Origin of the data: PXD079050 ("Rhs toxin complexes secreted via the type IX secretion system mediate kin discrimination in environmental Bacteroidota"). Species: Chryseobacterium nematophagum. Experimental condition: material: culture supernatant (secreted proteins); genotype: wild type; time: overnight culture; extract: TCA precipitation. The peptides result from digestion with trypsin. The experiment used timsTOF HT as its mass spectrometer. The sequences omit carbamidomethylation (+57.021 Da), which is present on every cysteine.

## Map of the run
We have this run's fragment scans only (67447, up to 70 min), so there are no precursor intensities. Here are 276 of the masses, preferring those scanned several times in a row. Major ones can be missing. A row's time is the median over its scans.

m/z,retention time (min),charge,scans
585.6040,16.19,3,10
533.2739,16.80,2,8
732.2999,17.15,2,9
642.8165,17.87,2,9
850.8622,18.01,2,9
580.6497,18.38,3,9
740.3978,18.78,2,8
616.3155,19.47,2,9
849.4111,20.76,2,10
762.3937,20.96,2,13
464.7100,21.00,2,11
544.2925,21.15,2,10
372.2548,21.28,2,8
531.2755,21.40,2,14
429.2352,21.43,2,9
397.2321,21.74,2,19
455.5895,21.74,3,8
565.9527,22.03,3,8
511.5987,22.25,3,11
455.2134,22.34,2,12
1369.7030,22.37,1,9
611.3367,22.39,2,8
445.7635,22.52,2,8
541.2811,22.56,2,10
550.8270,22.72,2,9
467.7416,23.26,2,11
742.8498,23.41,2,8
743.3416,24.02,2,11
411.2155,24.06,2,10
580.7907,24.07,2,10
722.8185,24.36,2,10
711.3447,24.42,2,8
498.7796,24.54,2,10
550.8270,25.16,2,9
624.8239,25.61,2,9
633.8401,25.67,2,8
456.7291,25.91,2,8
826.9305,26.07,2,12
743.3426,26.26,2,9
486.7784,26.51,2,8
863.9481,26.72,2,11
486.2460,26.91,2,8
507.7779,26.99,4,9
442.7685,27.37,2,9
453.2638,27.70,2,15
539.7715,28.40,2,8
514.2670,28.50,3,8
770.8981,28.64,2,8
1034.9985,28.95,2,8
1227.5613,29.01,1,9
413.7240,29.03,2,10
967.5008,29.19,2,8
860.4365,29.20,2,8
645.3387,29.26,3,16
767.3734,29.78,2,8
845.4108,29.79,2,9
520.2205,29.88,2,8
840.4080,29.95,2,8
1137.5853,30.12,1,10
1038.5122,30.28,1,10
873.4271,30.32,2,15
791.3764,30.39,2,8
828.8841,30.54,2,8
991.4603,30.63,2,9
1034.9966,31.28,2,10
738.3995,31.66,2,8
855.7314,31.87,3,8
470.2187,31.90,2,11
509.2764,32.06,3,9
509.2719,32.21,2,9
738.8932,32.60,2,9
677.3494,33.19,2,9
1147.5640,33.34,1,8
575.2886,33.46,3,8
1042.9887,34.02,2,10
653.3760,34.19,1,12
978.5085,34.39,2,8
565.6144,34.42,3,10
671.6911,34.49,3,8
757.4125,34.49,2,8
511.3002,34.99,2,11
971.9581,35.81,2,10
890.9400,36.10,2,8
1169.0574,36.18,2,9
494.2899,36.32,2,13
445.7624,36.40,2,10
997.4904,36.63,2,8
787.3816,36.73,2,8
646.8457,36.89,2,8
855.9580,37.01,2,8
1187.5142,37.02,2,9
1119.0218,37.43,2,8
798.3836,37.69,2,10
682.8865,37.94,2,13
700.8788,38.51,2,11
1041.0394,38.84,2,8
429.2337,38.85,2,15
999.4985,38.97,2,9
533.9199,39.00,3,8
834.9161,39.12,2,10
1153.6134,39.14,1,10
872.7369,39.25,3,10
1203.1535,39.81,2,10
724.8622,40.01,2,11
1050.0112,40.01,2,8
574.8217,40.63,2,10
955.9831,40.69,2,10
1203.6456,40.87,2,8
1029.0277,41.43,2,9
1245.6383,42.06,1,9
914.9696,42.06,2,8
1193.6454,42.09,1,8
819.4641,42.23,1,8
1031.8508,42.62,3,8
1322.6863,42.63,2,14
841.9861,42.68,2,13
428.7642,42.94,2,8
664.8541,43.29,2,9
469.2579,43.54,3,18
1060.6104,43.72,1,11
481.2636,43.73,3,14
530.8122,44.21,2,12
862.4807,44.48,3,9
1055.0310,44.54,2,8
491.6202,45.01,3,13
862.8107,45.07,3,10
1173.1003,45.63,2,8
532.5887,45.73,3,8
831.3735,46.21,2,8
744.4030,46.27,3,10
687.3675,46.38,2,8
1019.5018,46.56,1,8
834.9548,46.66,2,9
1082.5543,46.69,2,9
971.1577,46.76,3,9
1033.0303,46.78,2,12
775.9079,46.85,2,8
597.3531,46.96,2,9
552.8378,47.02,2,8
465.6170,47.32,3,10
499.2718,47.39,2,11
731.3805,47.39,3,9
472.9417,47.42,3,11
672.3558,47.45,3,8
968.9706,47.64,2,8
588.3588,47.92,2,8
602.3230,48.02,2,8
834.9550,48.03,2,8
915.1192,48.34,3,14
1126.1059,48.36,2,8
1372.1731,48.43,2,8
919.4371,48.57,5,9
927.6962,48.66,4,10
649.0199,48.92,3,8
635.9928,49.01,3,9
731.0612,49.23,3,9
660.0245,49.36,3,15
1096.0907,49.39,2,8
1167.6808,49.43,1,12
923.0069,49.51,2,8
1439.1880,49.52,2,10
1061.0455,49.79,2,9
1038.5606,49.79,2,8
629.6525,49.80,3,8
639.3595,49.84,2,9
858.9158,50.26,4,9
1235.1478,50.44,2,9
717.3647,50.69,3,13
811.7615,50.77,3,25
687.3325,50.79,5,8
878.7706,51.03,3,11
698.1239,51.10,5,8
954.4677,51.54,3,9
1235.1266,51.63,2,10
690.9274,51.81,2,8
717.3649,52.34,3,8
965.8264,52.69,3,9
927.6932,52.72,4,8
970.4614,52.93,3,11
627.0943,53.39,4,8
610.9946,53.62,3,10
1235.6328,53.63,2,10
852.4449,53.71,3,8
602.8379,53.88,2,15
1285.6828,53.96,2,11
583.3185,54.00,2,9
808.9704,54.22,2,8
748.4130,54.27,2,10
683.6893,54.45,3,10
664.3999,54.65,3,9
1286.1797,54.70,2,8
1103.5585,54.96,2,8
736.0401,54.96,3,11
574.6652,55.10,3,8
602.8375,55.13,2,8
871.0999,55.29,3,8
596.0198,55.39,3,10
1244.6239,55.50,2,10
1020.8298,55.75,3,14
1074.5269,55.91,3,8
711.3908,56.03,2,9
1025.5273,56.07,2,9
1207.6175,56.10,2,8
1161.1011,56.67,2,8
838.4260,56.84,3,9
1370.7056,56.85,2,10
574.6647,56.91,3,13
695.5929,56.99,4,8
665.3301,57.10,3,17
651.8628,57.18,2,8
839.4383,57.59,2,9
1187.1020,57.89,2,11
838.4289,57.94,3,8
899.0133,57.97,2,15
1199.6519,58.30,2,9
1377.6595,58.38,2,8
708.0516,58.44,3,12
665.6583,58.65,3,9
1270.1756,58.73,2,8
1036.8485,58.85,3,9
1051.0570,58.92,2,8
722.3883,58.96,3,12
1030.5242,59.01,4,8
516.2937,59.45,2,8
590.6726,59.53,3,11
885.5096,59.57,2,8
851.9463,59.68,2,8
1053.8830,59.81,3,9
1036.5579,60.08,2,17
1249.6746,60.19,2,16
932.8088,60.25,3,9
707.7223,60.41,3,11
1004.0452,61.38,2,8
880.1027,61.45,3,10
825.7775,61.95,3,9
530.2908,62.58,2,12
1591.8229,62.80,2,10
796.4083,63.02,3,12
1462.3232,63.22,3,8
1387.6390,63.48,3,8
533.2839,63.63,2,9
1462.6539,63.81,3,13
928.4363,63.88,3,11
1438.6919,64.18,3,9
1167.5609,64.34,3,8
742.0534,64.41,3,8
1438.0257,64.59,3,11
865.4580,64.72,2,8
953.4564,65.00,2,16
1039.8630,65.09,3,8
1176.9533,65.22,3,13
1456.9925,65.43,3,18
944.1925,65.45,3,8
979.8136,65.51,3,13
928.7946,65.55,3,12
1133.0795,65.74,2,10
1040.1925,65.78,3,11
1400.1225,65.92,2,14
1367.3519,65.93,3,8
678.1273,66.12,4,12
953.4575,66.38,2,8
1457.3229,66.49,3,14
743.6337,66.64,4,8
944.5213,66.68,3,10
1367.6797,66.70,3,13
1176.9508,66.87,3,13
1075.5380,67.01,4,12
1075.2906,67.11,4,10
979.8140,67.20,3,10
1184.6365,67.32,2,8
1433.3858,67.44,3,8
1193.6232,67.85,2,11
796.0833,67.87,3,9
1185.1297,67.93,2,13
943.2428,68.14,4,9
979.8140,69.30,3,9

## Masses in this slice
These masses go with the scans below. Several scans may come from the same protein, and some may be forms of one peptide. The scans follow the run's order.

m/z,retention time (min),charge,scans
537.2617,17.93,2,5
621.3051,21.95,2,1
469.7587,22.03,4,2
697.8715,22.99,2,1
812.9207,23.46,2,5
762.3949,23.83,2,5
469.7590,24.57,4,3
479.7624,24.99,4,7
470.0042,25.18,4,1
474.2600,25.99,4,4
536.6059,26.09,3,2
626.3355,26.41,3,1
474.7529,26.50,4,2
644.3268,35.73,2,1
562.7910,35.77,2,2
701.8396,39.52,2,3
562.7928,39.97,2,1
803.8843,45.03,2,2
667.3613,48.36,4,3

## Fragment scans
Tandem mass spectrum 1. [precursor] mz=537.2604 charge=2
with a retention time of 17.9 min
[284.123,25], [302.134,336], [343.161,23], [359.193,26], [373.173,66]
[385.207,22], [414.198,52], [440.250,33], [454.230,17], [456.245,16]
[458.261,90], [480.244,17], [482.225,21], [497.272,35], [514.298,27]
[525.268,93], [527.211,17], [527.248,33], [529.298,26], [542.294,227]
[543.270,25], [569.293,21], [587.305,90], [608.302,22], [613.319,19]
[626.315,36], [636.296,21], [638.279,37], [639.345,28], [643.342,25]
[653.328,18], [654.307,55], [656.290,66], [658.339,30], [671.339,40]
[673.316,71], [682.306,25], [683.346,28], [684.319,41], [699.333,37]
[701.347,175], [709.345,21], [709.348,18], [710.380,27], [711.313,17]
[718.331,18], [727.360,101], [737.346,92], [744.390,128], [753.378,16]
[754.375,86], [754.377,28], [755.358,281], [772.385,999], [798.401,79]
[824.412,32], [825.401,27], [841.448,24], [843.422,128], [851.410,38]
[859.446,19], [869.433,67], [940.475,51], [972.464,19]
First choice: TEKVENAPAD
Certainty: confident
Alternatives: n/a
Explained peaks: 302.134 (y3+), 373.173 (y4+), 843.422 (y8+), 972.464 (y9+), 359.193 (b3+), 458.261 (b4+), 587.305 (b5+), 701.347 (b6+), 772.385 (b7+), 869.433 (b8+), 940.475 (b9+), 284.123 (y3-H2O+), 440.250 (b4-H2O+), 569.293 (b5-H2O+), 684.319 (b6-NH3+), 754.375 (b7-H2O+), 755.358 (b7-NH3+), 744.390 (a7+), 841.448 (a8+), 343.161 (internal-VEN), 414.198 (internal-VENA)

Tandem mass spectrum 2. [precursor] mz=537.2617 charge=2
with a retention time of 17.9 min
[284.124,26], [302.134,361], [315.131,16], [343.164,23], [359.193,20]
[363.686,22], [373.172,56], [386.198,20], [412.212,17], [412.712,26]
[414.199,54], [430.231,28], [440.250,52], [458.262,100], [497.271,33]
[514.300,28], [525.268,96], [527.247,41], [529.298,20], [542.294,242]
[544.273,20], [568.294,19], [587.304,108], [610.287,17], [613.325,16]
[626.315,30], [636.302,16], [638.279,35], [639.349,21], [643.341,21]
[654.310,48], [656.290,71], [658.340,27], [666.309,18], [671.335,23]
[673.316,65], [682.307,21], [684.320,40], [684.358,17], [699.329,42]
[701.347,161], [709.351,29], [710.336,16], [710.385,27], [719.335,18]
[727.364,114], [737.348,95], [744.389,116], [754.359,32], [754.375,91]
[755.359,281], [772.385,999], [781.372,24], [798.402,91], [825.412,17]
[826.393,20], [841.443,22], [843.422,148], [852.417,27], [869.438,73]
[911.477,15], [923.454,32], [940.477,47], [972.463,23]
The same precursor as scan 1 and at about the same time. The peaks in common include that scan's b6+, b7+, b8+, b9+, y3+, y4+, y8+ and y9+.
First choice: TEKVENAPAD
Certainty: confident
Alternatives: n/a
Explained peaks: 302.134 (y3+), 373.172 (y4+), 843.422 (y8+), 972.463 (y9+), 359.193 (b3+), 458.262 (b4+), 587.304 (b5+), 701.347 (b6+), 772.385 (b7+), 869.438 (b8+), 940.477 (b9+), 284.124 (y3-H2O+), 825.412 (y8-H2O+), 826.393 (y8-NH3+), 440.250 (b4-H2O+), 684.320 (b6-NH3+), 754.375 (b7-H2O+), 755.359 (b7-NH3+), 852.417 (b8-NH3+), 923.454 (b9-NH3+), 744.389 (a7+), 841.443 (a8+), 315.131 (internal-ENA), 343.164 (internal-VEN), 414.199 (internal-VENA)

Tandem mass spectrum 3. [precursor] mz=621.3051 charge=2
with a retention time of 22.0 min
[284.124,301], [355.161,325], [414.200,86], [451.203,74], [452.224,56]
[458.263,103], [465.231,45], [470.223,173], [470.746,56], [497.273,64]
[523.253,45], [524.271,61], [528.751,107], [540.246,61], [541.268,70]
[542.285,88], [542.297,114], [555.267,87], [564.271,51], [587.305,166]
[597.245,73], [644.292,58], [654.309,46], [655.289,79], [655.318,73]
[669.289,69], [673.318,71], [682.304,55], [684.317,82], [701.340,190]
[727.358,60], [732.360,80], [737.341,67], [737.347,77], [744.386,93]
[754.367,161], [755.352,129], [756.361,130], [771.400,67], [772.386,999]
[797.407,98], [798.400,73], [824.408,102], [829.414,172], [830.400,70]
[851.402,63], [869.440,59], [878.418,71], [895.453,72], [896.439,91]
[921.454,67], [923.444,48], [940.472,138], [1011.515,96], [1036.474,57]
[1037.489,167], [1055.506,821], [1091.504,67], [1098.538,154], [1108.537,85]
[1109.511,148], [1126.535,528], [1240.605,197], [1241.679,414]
Compared with scan 2, this peptide measures about 168.09 Da heavier. Recurring here: scan 2's b4+, b5+, b6+, b7+, b8+ and b9+. Shifted by that mass: that scan's y3+ to 470.223 (y5+ here), y4+ to 541.268 (y6+ here), y8+ to 1011.515 (y10+ here).
First choice: TEKVENAPADAP
Certainty: confident
Alternatives: n/a
Explained peaks: 470.223 (y5+), 541.268 (y6+), 1011.515 (y10+), 458.263 (b4+), 587.305 (b5+), 701.340 (b6+), 772.386 (b7+), 869.440 (b8+), 940.472 (b9+), 470.746 (b9++), 1055.506 (b10+), 1126.535 (b11+), 284.124 (y3-H2O+), 355.161 (y4-H2O+), 523.253 (y6-H2O+), 684.317 (b6-NH3+), 754.367 (b7-H2O+), 755.352 (b7-NH3+), 923.444 (b9-NH3+), 1037.489 (b10-H2O+), 1108.537 (b11-H2O+), 1109.511 (b11-NH3+), 555.267 (b11-NH3++), 414.200 (internal-VENA)

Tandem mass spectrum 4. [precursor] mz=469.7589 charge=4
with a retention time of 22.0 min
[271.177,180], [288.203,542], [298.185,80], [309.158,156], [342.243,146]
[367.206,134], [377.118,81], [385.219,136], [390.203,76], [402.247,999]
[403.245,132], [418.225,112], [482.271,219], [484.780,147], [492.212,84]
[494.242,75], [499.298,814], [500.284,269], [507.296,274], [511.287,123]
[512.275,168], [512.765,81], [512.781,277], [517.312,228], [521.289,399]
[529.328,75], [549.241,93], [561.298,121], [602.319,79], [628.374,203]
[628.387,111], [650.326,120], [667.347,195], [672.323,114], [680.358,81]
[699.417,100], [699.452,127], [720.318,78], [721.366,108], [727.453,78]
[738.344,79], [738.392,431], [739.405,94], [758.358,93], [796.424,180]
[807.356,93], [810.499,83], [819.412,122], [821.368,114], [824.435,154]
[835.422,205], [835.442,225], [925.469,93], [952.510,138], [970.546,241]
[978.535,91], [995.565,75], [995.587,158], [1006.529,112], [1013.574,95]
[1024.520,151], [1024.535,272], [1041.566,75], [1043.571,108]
First choice: IRTEKVENAPAD(-h2o)APNIR
Certainty: probable
Alternatives: n/a
Explained peaks: 288.203 (y2+), 402.247 (y3+), 499.298 (y4+), 667.347 (y6+), 738.392 (y7+), 835.442 (y8+), 418.225 (y8++), 500.284 (b4+), 628.374 (b5+), 727.453 (b6+), 1041.566 (b9+), 521.289 (b9++), 271.177 (y2-NH3+), 385.219 (y3-NH3+), 650.326 (y6-NH3+), 721.366 (y7-NH3+), 482.271 (b4-H2O+), 1024.535 (b9-NH3+), 512.781 (b9-NH3++), 561.298 (b10-NH3++), 680.358 (b13-H2O++), 699.452 (a6+), 1013.574 (a9+)

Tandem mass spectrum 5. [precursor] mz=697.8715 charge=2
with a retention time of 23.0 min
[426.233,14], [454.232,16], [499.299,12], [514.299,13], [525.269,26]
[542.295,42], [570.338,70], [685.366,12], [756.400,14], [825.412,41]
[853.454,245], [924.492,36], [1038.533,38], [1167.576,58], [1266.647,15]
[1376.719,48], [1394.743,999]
First choice: KVENAPADAPNIR
Certainty: confident
Alternatives: n/a
Explained peaks: 499.299 (y4+), 570.338 (y5+), 685.366 (y6+), 756.400 (y7+), 853.454 (y8+), 924.492 (y9+), 1038.533 (y10+), 1167.576 (y11+), 1266.647 (y12+), 542.295 (b5+), 825.412 (b8+), 454.232 (b4-NH3+), 525.269 (b5-NH3+), 514.299 (a5+), 1394.743 (precursor+)

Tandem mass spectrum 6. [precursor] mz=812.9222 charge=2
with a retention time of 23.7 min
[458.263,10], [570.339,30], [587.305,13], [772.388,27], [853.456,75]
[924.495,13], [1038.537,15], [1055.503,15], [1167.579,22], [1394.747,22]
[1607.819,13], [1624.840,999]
Relative to scan 5, the neutral mass is about 230.10 Da heavier. The peaks in common include scan 5's y5+, y8+, y9+, y10+ and y11+. Moved by the same mass: scan 5's b5+ to 772.388 (b7+ here), b8+ to 1055.503 (b10+ here).
First choice: TEKVENAPADAPNIR
Certainty: probable
Alternatives: n/a
Explained peaks: 570.339 (y5+), 853.456 (y8+), 924.495 (y9+), 1038.537 (y10+), 1167.579 (y11+), 1394.747 (y13+), 458.263 (b4+), 587.305 (b5+), 772.388 (b7+), 1055.503 (b10+), 1624.840 (precursor+)

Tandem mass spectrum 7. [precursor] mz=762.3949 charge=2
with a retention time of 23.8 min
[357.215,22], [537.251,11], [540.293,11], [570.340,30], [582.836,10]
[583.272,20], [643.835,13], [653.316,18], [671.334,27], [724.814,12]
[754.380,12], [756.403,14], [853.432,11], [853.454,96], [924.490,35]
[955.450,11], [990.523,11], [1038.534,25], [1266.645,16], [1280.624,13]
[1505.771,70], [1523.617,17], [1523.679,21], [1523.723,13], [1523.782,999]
Relative to scan 6, this peptide measures about 101.05 Da lighter. Recurring here: that scan's y5+, y8+, y9+ and y10+. Moved by the same mass: scan 6's b4+ to 357.215 (b3+ here), b7+ to 671.334 (b6+ here).
First choice: EKVENAPADAPNIR
Certainty: confident
Alternatives: n/a
Explained peaks: 570.340 (y5+), 756.403 (y7+), 853.454 (y8+), 924.490 (y9+), 1038.534 (y10+), 1266.645 (y12+), 357.215 (b3+), 671.334 (b6+), 583.272 (b5-NH3+), 1523.782 (precursor+)

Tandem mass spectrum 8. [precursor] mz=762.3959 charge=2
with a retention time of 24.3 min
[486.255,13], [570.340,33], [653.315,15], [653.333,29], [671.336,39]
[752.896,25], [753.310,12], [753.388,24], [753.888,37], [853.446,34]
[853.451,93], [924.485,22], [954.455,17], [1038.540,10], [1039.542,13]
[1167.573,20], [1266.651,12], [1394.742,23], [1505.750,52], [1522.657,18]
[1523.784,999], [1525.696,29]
The same precursor as scan 7. Shared peaks include that scan's b6+, y5+, y8+, y9+, y10+ and y12+.
First choice: EKVENAPADAPNIR
Certainty: confident
Alternatives: n/a
Explained peaks: 570.340 (y5+), 853.451 (y8+), 924.485 (y9+), 1038.540 (y10+), 1167.573 (y11+), 1266.651 (y12+), 1394.742 (y13+), 486.255 (b4+), 671.336 (b6+), 954.455 (b9+), 653.333 (b6-H2O+), 753.388 (precursor-H2O++), 753.888 (precursor-NH3++), 1523.784 (precursor+), 1039.542 (y10+ iso1)

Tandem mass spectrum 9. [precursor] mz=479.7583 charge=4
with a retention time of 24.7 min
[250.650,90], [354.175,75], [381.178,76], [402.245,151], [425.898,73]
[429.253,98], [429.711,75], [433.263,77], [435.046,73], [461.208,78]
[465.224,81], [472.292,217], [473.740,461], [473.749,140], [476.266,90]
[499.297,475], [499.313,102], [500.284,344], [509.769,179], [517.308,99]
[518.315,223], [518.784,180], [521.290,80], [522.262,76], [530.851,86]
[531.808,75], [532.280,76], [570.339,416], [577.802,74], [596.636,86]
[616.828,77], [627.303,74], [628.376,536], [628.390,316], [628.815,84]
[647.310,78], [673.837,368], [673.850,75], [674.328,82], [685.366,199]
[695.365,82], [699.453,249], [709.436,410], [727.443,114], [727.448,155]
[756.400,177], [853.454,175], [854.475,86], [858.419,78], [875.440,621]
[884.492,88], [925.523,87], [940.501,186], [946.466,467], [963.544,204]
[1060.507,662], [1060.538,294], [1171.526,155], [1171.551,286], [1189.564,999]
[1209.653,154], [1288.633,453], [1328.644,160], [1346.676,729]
Against scan 4, the neutral mass is about 40.00 Da heavier. Shared peaks include that scan's b4+, b5+, b6+, b9++, y3+ and y4+. Shifted by that mass: scan 4's y8+ to 875.440.
First choice: IRTEKVENAPADAPNIR with a sodium ion in place of a proton (+21.982 Da); the site is not settled
Certainty: probable
Alternatives: n/a
Explained peaks: 402.245 (y3+), 499.297 (y4+), 570.339 (y5+), 354.175 (y6++), 875.440 (y8+), 946.466 (y9+), 473.740 (y9++), 1060.507 (y10+), 1189.564 (y11+), 1288.633 (y12+), 500.284 (b4+), 250.650 (b4++), 628.376 (b5+), 727.448 (b6+), 521.290 (b9++), 1209.653 (b11+), 1346.676 (b12+), 673.837 (b12++), 381.178 (y7-NH3++), 858.419 (y8-NH3+), 429.711 (y8-NH3++), 465.224 (y9-NH3++), 1171.551 (y11-H2O+), 709.436 (b6-H2O+), 1328.644 (b12-H2O+), 472.292 (a4+), 699.453 (a6+)

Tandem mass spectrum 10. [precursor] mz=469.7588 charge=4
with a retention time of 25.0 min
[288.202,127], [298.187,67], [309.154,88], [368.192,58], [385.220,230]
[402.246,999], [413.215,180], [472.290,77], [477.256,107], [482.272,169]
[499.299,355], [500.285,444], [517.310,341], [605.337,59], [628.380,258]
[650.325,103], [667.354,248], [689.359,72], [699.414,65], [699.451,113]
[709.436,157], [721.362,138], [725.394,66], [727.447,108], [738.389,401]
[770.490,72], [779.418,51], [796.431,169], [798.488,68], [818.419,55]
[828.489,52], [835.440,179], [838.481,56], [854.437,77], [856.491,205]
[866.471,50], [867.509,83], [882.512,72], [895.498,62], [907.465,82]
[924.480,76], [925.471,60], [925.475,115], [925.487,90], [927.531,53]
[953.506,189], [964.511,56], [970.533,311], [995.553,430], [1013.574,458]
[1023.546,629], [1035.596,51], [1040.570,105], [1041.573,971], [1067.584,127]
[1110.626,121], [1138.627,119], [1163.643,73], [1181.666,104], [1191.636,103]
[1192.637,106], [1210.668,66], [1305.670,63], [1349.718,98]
Same precursor as scan 4, but 3 min later. Shared peaks include that scan's b6+, b9+, y2+, y3+, y4+, y6+, y7+ and y8+.
First choice: IRTEKVENAPAD(-h2o)APNIR
Certainty: probable
Alternatives: n/a
Explained peaks: 288.202 (y2+), 402.246 (y3+), 499.299 (y4+), 667.354 (y6+), 738.389 (y7+), 835.440 (y8+), 500.285 (b4+), 628.380 (b5+), 727.447 (b6+), 856.491 (b7+), 970.533 (b8+), 1041.573 (b9+), 1138.627 (b10+), 605.337 (b11++), 689.359 (b13++), 385.220 (y3-NH3+), 650.325 (y6-NH3+), 721.362 (y7-NH3+), 818.419 (y8-NH3+), 482.272 (b4-H2O+), 709.436 (b6-H2O+), 838.481 (b7-H2O+), 953.506 (b8-NH3+), 477.256 (b8-NH3++), 1191.636 (b11-H2O+), 1192.637 (b11-NH3+), 472.290 (a4+), 699.451 (a6+), 1013.574 (a9+), 1110.626 (a10+)

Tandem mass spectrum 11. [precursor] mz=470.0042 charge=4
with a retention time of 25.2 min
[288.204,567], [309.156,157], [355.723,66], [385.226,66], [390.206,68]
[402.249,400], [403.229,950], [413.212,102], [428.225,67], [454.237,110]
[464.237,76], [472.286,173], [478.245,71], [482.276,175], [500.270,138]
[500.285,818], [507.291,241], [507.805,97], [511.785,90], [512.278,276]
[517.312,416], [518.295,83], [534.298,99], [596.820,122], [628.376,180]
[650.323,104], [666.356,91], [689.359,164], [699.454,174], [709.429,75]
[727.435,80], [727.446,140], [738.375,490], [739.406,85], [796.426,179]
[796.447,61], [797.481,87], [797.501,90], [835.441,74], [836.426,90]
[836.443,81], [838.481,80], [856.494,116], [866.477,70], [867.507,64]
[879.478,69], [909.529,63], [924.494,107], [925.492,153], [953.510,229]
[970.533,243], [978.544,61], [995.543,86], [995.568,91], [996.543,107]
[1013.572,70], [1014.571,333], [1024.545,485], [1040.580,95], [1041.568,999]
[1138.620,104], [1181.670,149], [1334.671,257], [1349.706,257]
First choice: unidentified

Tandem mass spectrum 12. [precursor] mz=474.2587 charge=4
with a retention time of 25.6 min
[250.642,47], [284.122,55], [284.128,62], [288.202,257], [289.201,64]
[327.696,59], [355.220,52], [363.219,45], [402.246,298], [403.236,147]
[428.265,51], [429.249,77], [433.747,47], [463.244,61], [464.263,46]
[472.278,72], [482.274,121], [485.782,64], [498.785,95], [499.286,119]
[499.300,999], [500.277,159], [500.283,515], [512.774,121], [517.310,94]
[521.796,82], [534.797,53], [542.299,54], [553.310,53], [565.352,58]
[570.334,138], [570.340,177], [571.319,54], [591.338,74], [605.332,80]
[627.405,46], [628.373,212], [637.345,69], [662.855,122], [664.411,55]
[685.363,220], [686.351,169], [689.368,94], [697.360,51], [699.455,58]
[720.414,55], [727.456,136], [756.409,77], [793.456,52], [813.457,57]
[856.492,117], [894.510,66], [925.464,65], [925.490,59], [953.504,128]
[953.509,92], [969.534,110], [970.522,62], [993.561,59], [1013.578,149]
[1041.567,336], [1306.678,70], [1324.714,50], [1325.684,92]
Relative to scan 4, the neutral mass is about 18.00 Da heavier. The peaks in common include scan 4's b4+, b5+, b6+, b9+, y2+, y3+ and y4+. Moved by the same mass: scan 4's y6+ to 685.363, y7+ to 756.409.
First choice: IRTEKVENAPADAPNIR
Certainty: confident
Alternatives: n/a
Explained peaks: 288.202 (y2+), 402.246 (y3+), 499.300 (y4+), 570.334 (y5+), 685.363 (y6+), 756.409 (y7+), 500.283 (b4+), 250.642 (b4++), 628.373 (b5+), 727.456 (b6+), 856.492 (b7+), 970.522 (b8+), 1041.567 (b9+), 605.332 (b11++), 662.855 (b12++), 553.310 (y5-NH3+), 482.274 (b4-H2O+), 355.220 (b6-H2O++), 953.504 (b8-NH3+), 512.774 (b9-NH3++), 1306.678 (b12-H2O+), 689.368 (b13-H2O++), 699.455 (a6+), 1013.578 (a9+), 284.122 (internal-PAD)

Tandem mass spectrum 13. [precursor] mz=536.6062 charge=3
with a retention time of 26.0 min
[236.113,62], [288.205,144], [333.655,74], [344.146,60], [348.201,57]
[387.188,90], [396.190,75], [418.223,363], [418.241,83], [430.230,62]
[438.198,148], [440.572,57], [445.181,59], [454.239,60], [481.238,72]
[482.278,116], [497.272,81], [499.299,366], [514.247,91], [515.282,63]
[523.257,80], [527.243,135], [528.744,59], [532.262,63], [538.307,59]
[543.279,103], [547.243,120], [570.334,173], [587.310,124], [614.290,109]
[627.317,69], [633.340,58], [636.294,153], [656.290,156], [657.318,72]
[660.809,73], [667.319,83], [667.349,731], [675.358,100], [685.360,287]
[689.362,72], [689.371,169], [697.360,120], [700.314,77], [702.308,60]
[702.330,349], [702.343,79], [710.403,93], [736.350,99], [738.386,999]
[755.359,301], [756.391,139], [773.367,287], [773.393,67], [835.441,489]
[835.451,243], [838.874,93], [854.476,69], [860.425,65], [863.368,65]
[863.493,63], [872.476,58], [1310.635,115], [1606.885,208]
Relative to scan 6, this peptide measures about 17.03 Da lighter. Shared peaks include that scan's b5+ and y5+. Moved by the same mass: that scan's b7+ to 755.359.
First choice: TEKVEN(-nh3)APADAPNIR
Certainty: likely
Alternatives: n/a
Explained peaks: 288.205 (y2+), 499.299 (y4+), 570.334 (y5+), 685.360 (y6+), 756.391 (y7+), 689.362 (y13++), 587.310 (b5+), 755.359 (b7+), 660.809 (b13++), 482.278 (y4-NH3+), 667.349 (y6-H2O+), 738.386 (y7-H2O+), 835.441 (y8-H2O+), 418.223 (y8-H2O++), 454.239 (y9-NH3++), 333.655 (b6-H2O++)

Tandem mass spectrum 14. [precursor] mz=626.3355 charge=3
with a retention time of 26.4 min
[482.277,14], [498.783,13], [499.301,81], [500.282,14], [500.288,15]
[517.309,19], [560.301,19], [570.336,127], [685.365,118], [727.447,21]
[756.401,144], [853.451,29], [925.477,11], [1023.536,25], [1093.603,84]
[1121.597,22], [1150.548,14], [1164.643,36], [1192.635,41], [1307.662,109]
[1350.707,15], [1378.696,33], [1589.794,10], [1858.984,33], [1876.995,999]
Relative to scan 12, the neutral mass is about 17.02 Da lighter. Recurring here: scan 12's b4+, b6+, y4+, y5+, y6+ and y7+.
First choice: IRTEKVEN(-nh3)APADAPNIR
Certainty: likely
Alternatives: n/a
Explained peaks: 499.301 (y4+), 570.336 (y5+), 685.365 (y6+), 756.401 (y7+), 853.451 (y8+), 1150.548 (y11+), 500.282 (b4+), 727.447 (b6+), 1121.597 (b10+), 1192.635 (b11+), 1307.662 (b12+), 1378.696 (b13+), 1589.794 (b15+), 482.277 (b4-H2O+), 1093.603 (a10+), 1164.643 (a11+), 1350.707 (a13+), 1876.995 (precursor+)

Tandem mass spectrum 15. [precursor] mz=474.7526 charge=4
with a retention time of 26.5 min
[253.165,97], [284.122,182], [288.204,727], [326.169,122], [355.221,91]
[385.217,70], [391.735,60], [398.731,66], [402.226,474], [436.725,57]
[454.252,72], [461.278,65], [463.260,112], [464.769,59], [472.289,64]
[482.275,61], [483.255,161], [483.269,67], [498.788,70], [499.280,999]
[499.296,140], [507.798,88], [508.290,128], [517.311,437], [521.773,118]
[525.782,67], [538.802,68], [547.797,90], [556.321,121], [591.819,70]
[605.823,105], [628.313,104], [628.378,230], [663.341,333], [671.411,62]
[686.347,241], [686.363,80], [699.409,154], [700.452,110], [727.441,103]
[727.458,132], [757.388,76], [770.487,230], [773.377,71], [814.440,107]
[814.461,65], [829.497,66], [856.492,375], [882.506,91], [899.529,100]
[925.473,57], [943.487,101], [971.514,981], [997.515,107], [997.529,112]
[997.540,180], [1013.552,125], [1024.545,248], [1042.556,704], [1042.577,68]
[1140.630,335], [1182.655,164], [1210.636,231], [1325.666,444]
Against scan 12, the neutral mass is about 1.98 Da heavier. Recurring here: scan 12's b5+, b6+, b7+ and y2+.
First choice: IRTEKVEN(deam)APADAPN(deam)IR
Certainty: confident
Alternatives: n/a
Explained peaks: 288.204 (y2+), 686.347 (y6+), 757.388 (y7+), 925.473 (y9+), 628.378 (b5+), 727.441 (b6+), 856.492 (b7+), 971.514 (b8+), 1042.556 (b9+), 521.773 (b9++), 1210.636 (b11+), 605.823 (b11++), 1325.666 (b12+), 663.341 (b12++), 385.217 (y3-H2O+), 253.165 (b2-NH3+), 482.275 (b4-H2O+), 483.255 (b4-NH3+), 355.221 (b6-H2O++), 1024.545 (b9-H2O+), 1182.655 (a11+), 284.122 (internal-N(deam)AP), 326.169 (internal-PN(deam)I)

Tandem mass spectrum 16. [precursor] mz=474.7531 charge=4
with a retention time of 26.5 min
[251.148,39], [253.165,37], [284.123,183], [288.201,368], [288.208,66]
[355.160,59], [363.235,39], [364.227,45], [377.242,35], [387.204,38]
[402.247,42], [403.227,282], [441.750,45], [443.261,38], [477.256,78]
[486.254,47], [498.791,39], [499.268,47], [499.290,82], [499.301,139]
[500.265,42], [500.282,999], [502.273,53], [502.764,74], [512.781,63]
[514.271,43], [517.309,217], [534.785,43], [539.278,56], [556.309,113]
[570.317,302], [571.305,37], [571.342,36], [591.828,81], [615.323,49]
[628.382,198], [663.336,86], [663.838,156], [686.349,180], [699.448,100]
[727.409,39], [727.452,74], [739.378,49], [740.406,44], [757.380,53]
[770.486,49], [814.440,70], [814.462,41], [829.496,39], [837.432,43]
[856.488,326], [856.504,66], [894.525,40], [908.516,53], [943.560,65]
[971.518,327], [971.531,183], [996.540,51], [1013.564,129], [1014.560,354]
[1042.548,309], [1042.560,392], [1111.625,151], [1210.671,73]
Same precursor as scan 15 and at about the same time. Shared peaks include that scan's b6+, b7+, b8+, b9+, b12++, y2+, y6+ and y7+.
First choice: IRTEKVEN(deam)APADAPN(deam)IR
Certainty: confident
Alternatives: n/a
Explained peaks: 288.201 (y2+), 403.227 (y3+), 686.349 (y6+), 757.380 (y7+), 500.282 (b4+), 628.382 (b5+), 727.452 (b6+), 364.227 (b6++), 856.488 (b7+), 971.518 (b8+), 486.254 (b8++), 1042.548 (b9+), 570.317 (b10++), 663.336 (b12++), 739.378 (y7-H2O+), 253.165 (b2-NH3+), 477.256 (b8-H2O++), 512.781 (b9-H2O++), 699.448 (a6+), 1014.560 (a9+), 284.123 (internal-N(deam)AP), 355.160 (internal-N(deam)APA)

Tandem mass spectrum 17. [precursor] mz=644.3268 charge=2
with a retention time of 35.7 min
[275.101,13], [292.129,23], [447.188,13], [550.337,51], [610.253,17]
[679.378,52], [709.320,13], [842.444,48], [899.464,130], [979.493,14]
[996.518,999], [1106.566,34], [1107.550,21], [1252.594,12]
First choice: YQPGYEYVLR
Certainty: confident
Alternatives: n/a
Explained peaks: 550.337 (y4+), 679.378 (y5+), 842.444 (y6+), 899.464 (y7+), 996.518 (y8+), 292.129 (b2+), 979.493 (y8-NH3+), 1106.566 (y9-H2O+), 1107.550 (y9-NH3+), 275.101 (b2-NH3+), 447.188 (internal-PGYE), 610.253 (internal-PGYEY), 709.320 (internal-PGYEYV)

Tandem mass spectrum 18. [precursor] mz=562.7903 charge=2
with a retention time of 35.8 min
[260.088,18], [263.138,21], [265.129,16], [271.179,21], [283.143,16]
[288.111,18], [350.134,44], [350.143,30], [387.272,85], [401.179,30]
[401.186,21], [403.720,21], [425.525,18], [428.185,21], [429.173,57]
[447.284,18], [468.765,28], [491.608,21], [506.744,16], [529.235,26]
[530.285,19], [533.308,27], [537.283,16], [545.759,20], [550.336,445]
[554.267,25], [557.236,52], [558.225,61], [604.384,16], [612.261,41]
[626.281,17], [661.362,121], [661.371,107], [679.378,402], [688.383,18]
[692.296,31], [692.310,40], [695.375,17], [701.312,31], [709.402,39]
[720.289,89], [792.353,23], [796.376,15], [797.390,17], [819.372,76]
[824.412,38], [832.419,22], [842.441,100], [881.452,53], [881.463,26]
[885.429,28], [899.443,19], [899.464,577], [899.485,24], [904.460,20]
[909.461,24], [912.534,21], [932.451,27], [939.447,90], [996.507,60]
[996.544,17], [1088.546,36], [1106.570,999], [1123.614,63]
Relative to scan 17, this peptide measures about 163.07 Da lighter. The peaks in common include that scan's y4+, y5+, y6+, y7+ and y8+.
First choice: QPGYEYVLR
Certainty: confident
Alternatives: n/a
Explained peaks: 387.272 (y3+), 550.336 (y4+), 679.378 (y5+), 842.441 (y6+), 899.464 (y7+), 996.507 (y8+), 283.143 (b3+), 271.179 (y2-NH3+), 533.308 (y4-NH3+), 661.371 (y5-H2O+), 881.452 (y7-H2O+), 265.129 (b3-H2O+), 429.173 (b4-NH3+), 557.236 (b5-H2O+), 558.225 (b5-NH3+), 819.372 (b7-H2O+), 932.451 (b8-H2O+), 263.138 (internal-YV), 350.134 (internal-GYE)

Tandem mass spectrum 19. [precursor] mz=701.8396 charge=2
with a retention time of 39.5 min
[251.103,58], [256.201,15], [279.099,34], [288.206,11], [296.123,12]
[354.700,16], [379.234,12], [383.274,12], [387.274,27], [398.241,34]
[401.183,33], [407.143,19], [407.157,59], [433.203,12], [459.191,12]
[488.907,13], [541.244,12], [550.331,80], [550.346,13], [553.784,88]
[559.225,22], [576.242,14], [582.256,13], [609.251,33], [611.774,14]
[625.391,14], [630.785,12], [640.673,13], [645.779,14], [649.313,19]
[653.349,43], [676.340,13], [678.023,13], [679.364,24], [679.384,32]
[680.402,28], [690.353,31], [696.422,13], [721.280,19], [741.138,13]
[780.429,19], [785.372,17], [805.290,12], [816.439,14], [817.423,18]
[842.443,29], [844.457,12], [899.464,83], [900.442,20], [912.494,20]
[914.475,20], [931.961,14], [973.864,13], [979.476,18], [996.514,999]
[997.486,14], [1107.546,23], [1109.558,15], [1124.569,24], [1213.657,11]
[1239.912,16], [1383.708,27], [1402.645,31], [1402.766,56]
Against scan 17, this peptide measures about 115.03 Da heavier. The peaks in common include that scan's y4+, y5+, y6+, y7+ and y8+. Moved by the same mass: that scan's b2+ to 407.157 (b3+ here).
First choice: DYQPGYEYVLR
Certainty: confident
Alternatives: n/a
Explained peaks: 288.206 (y2+), 387.274 (y3+), 550.331 (y4+), 679.384 (y5+), 842.443 (y6+), 899.464 (y7+), 996.514 (y8+), 1124.569 (y9+), 279.099 (b2+), 407.157 (b3+), 979.476 (y8-NH3+), 1107.546 (y9-NH3+), 553.784 (y9-H2O++), 251.103 (a2+)

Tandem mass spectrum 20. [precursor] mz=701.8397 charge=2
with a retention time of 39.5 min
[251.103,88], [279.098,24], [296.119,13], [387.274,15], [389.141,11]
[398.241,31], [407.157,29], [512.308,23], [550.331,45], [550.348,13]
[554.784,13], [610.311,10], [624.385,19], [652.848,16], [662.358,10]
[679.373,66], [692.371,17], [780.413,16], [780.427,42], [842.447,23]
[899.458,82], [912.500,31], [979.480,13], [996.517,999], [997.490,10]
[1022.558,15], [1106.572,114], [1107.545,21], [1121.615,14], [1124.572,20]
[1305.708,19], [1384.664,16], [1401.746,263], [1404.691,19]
Same precursor as scan 19 and at about the same time. Shared peaks include that scan's b3+, y3+, y4+, y5+, y6+, y7+, y8+ and y9+.
First choice: DYQPGYEYVLR
Certainty: confident
Alternatives: n/a
Explained peaks: 387.274 (y3+), 550.331 (y4+), 679.373 (y5+), 842.447 (y6+), 899.458 (y7+), 996.517 (y8+), 1124.572 (y9+), 279.098 (b2+), 407.157 (b3+), 662.358 (y5-NH3+), 979.480 (y8-NH3+), 1106.572 (y9-H2O+), 1107.545 (y9-NH3+), 389.141 (b3-H2O+), 251.103 (a2+)

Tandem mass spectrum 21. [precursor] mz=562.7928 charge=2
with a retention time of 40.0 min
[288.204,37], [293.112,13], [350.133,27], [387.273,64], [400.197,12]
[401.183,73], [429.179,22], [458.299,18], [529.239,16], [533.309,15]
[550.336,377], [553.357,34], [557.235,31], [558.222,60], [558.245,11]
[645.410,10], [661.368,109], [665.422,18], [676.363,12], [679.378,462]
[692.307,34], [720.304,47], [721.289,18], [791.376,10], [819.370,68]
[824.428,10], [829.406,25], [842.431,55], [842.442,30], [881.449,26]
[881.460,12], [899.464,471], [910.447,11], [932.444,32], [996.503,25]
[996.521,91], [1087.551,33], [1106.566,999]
The same precursor as scan 18, but 4 min later. Recurring here: scan 18's y3+, y4+, y5+, y6+, y7+ and y8+.
First choice: QPGYEYVLR
Certainty: confident
Alternatives: n/a
Explained peaks: 288.204 (y2+), 387.273 (y3+), 550.336 (y4+), 679.378 (y5+), 842.442 (y6+), 899.464 (y7+), 996.521 (y8+), 533.309 (y4-NH3+), 661.368 (y5-H2O+), 824.428 (y6-H2O+), 881.449 (y7-H2O+), 429.179 (b4-NH3+), 557.235 (b5-H2O+), 558.222 (b5-NH3+), 720.304 (b6-H2O+), 721.289 (b6-NH3+), 819.370 (b7-H2O+), 293.112 (internal-YE), 350.133 (internal-GYE)

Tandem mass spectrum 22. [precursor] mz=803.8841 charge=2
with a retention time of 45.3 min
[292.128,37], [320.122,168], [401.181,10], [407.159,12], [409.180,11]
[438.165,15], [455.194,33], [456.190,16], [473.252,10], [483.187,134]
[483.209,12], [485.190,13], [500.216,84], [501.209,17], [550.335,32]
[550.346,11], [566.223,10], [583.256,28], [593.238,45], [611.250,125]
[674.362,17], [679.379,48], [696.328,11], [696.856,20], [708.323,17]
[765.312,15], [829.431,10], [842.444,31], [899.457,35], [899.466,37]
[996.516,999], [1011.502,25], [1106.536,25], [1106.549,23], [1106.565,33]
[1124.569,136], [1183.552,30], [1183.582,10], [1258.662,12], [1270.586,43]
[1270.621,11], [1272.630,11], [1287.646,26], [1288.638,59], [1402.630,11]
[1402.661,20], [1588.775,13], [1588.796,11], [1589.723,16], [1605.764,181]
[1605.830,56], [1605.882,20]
Compared with scan 20, this peptide measures about 204.09 Da heavier. Shared peaks include that scan's y4+, y5+, y6+, y7+, y8+ and y9+. Moved by the same mass: that scan's b2+ to 483.187 (b4+ here), b3+ to 611.250 (b5+ here).
First choice: GFDYQPGYEYVLR
Certainty: confident
Alternatives: n/a
Explained peaks: 550.335 (y4+), 679.379 (y5+), 842.444 (y6+), 899.466 (y7+), 996.516 (y8+), 1124.569 (y9+), 1287.646 (y10+), 1402.661 (y11+), 320.122 (b3+), 483.187 (b4+), 611.250 (b5+), 765.312 (b7+), 1106.565 (y9-H2O+), 1270.621 (y10-NH3+), 593.238 (b5-H2O+), 292.128 (a3+), 455.194 (a4+), 407.159 (internal-DYQ)

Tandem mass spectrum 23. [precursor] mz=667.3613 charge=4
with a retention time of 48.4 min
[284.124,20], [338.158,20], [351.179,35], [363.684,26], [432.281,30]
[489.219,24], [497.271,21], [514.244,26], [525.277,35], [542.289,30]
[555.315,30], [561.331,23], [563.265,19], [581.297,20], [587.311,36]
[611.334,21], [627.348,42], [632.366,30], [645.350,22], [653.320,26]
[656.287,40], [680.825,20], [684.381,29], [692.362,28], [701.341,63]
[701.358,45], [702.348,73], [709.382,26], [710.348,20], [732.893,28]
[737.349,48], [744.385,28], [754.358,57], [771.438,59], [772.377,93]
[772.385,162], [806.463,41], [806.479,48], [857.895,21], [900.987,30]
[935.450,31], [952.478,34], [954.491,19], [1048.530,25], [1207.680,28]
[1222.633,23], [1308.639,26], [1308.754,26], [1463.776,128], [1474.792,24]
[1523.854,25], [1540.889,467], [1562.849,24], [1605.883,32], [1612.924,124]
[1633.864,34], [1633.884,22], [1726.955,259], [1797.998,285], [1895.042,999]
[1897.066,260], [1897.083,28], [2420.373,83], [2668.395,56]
Against scan 6, this peptide measures about 1041.59 Da heavier. The peaks in common include scan 6's b5+ and b7+. Moved by the same mass: that scan's y8+ to 1895.042 (y17+ here).
First choice: TEKVENAPADAPNIRCILLEVVSK
Certainty: probable
Alternatives: n/a
Explained peaks: 432.281 (y4+), 561.331 (y5+), 1540.889 (y13+), 806.463 (y14++), 1726.955 (y15+), 1797.998 (y16+), 1895.042 (y17+), 587.311 (b5+), 701.341 (b6+), 351.179 (b6++), 772.385 (b7+), 1523.854 (y13-NH3+), 754.358 (b7-H2O+), 744.385 (a7+), 284.124 (internal-PAD)

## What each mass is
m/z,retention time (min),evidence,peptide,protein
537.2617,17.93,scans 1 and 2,TEKVENAPAD,DUF4377 domain-containing protein (A0A3M7LC77)
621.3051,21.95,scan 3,TEKVENAPADAP,DUF4377 domain-containing protein (A0A3M7LC77)
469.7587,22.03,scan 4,IRTEKVENAPAD(-h2o)APNIR,DUF4377 domain-containing protein (A0A3M7LC77)
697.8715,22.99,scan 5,KVENAPADAPNIR,DUF4377 domain-containing protein (A0A3M7LC77)
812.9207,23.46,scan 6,TEKVENAPADAPNIR,DUF4377 domain-containing protein (A0A3M7LC77)
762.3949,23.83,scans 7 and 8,EKVENAPADAPNIR,DUF4377 domain-containing protein (A0A3M7LC77)
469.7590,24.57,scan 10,IRTEKVENAPAD(-h2o)APNIR,DUF4377 domain-containing protein (A0A3M7LC77)
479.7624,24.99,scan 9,IRTEKVENAPADAPNIR with a sodium ion in place of a proton (+21.982 Da); the site is not settled,DUF4377 domain-containing protein (A0A3M7LC77)
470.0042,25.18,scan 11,unlabelled,-
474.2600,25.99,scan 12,IRTEKVENAPADAPNIR,DUF4377 domain-containing protein (A0A3M7LC77)
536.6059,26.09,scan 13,TEKVEN(-nh3)APADAPNIR (uncertain),"DUF4377 domain-containing protein (A0A3M7LC77), if the peptide is right"
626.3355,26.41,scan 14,IRTEKVEN(-nh3)APADAPNIR (uncertain),"DUF4377 domain-containing protein (A0A3M7LC77), if the peptide is right"
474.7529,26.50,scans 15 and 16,IRTEKVEN(deam)APADAPN(deam)IR,DUF4377 domain-containing protein (A0A3M7LC77)
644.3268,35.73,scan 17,YQPGYEYVLR,DUF4377 domain-containing protein (A0A3M7LC77)
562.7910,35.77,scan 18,QPGYEYVLR,DUF4377 domain-containing protein (A0A3M7LC77)
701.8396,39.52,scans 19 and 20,DYQPGYEYVLR,DUF4377 domain-containing protein (A0A3M7LC77)
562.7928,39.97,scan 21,QPGYEYVLR,DUF4377 domain-containing protein (A0A3M7LC77)
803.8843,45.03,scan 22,GFDYQPGYEYVLR,DUF4377 domain-containing protein (A0A3M7LC77)
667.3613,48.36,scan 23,TEKVENAPADAPNIRCILLEVVSK,DUF4377 domain-containing protein (A0A3M7LC77)

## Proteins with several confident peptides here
- Scans 1, 2, 3, 4, 5, 6, 7, 8, 9, 10, 12, 15, 16, 17, 18, 19, 20, 21, 22 and 23: 11 peptides of DUF4377 domain-containing protein (D1632_13640, A0A3M7LC77). These scans cover residues 30-68 of its 71 residues. Scans 13 and 14 may belong here too.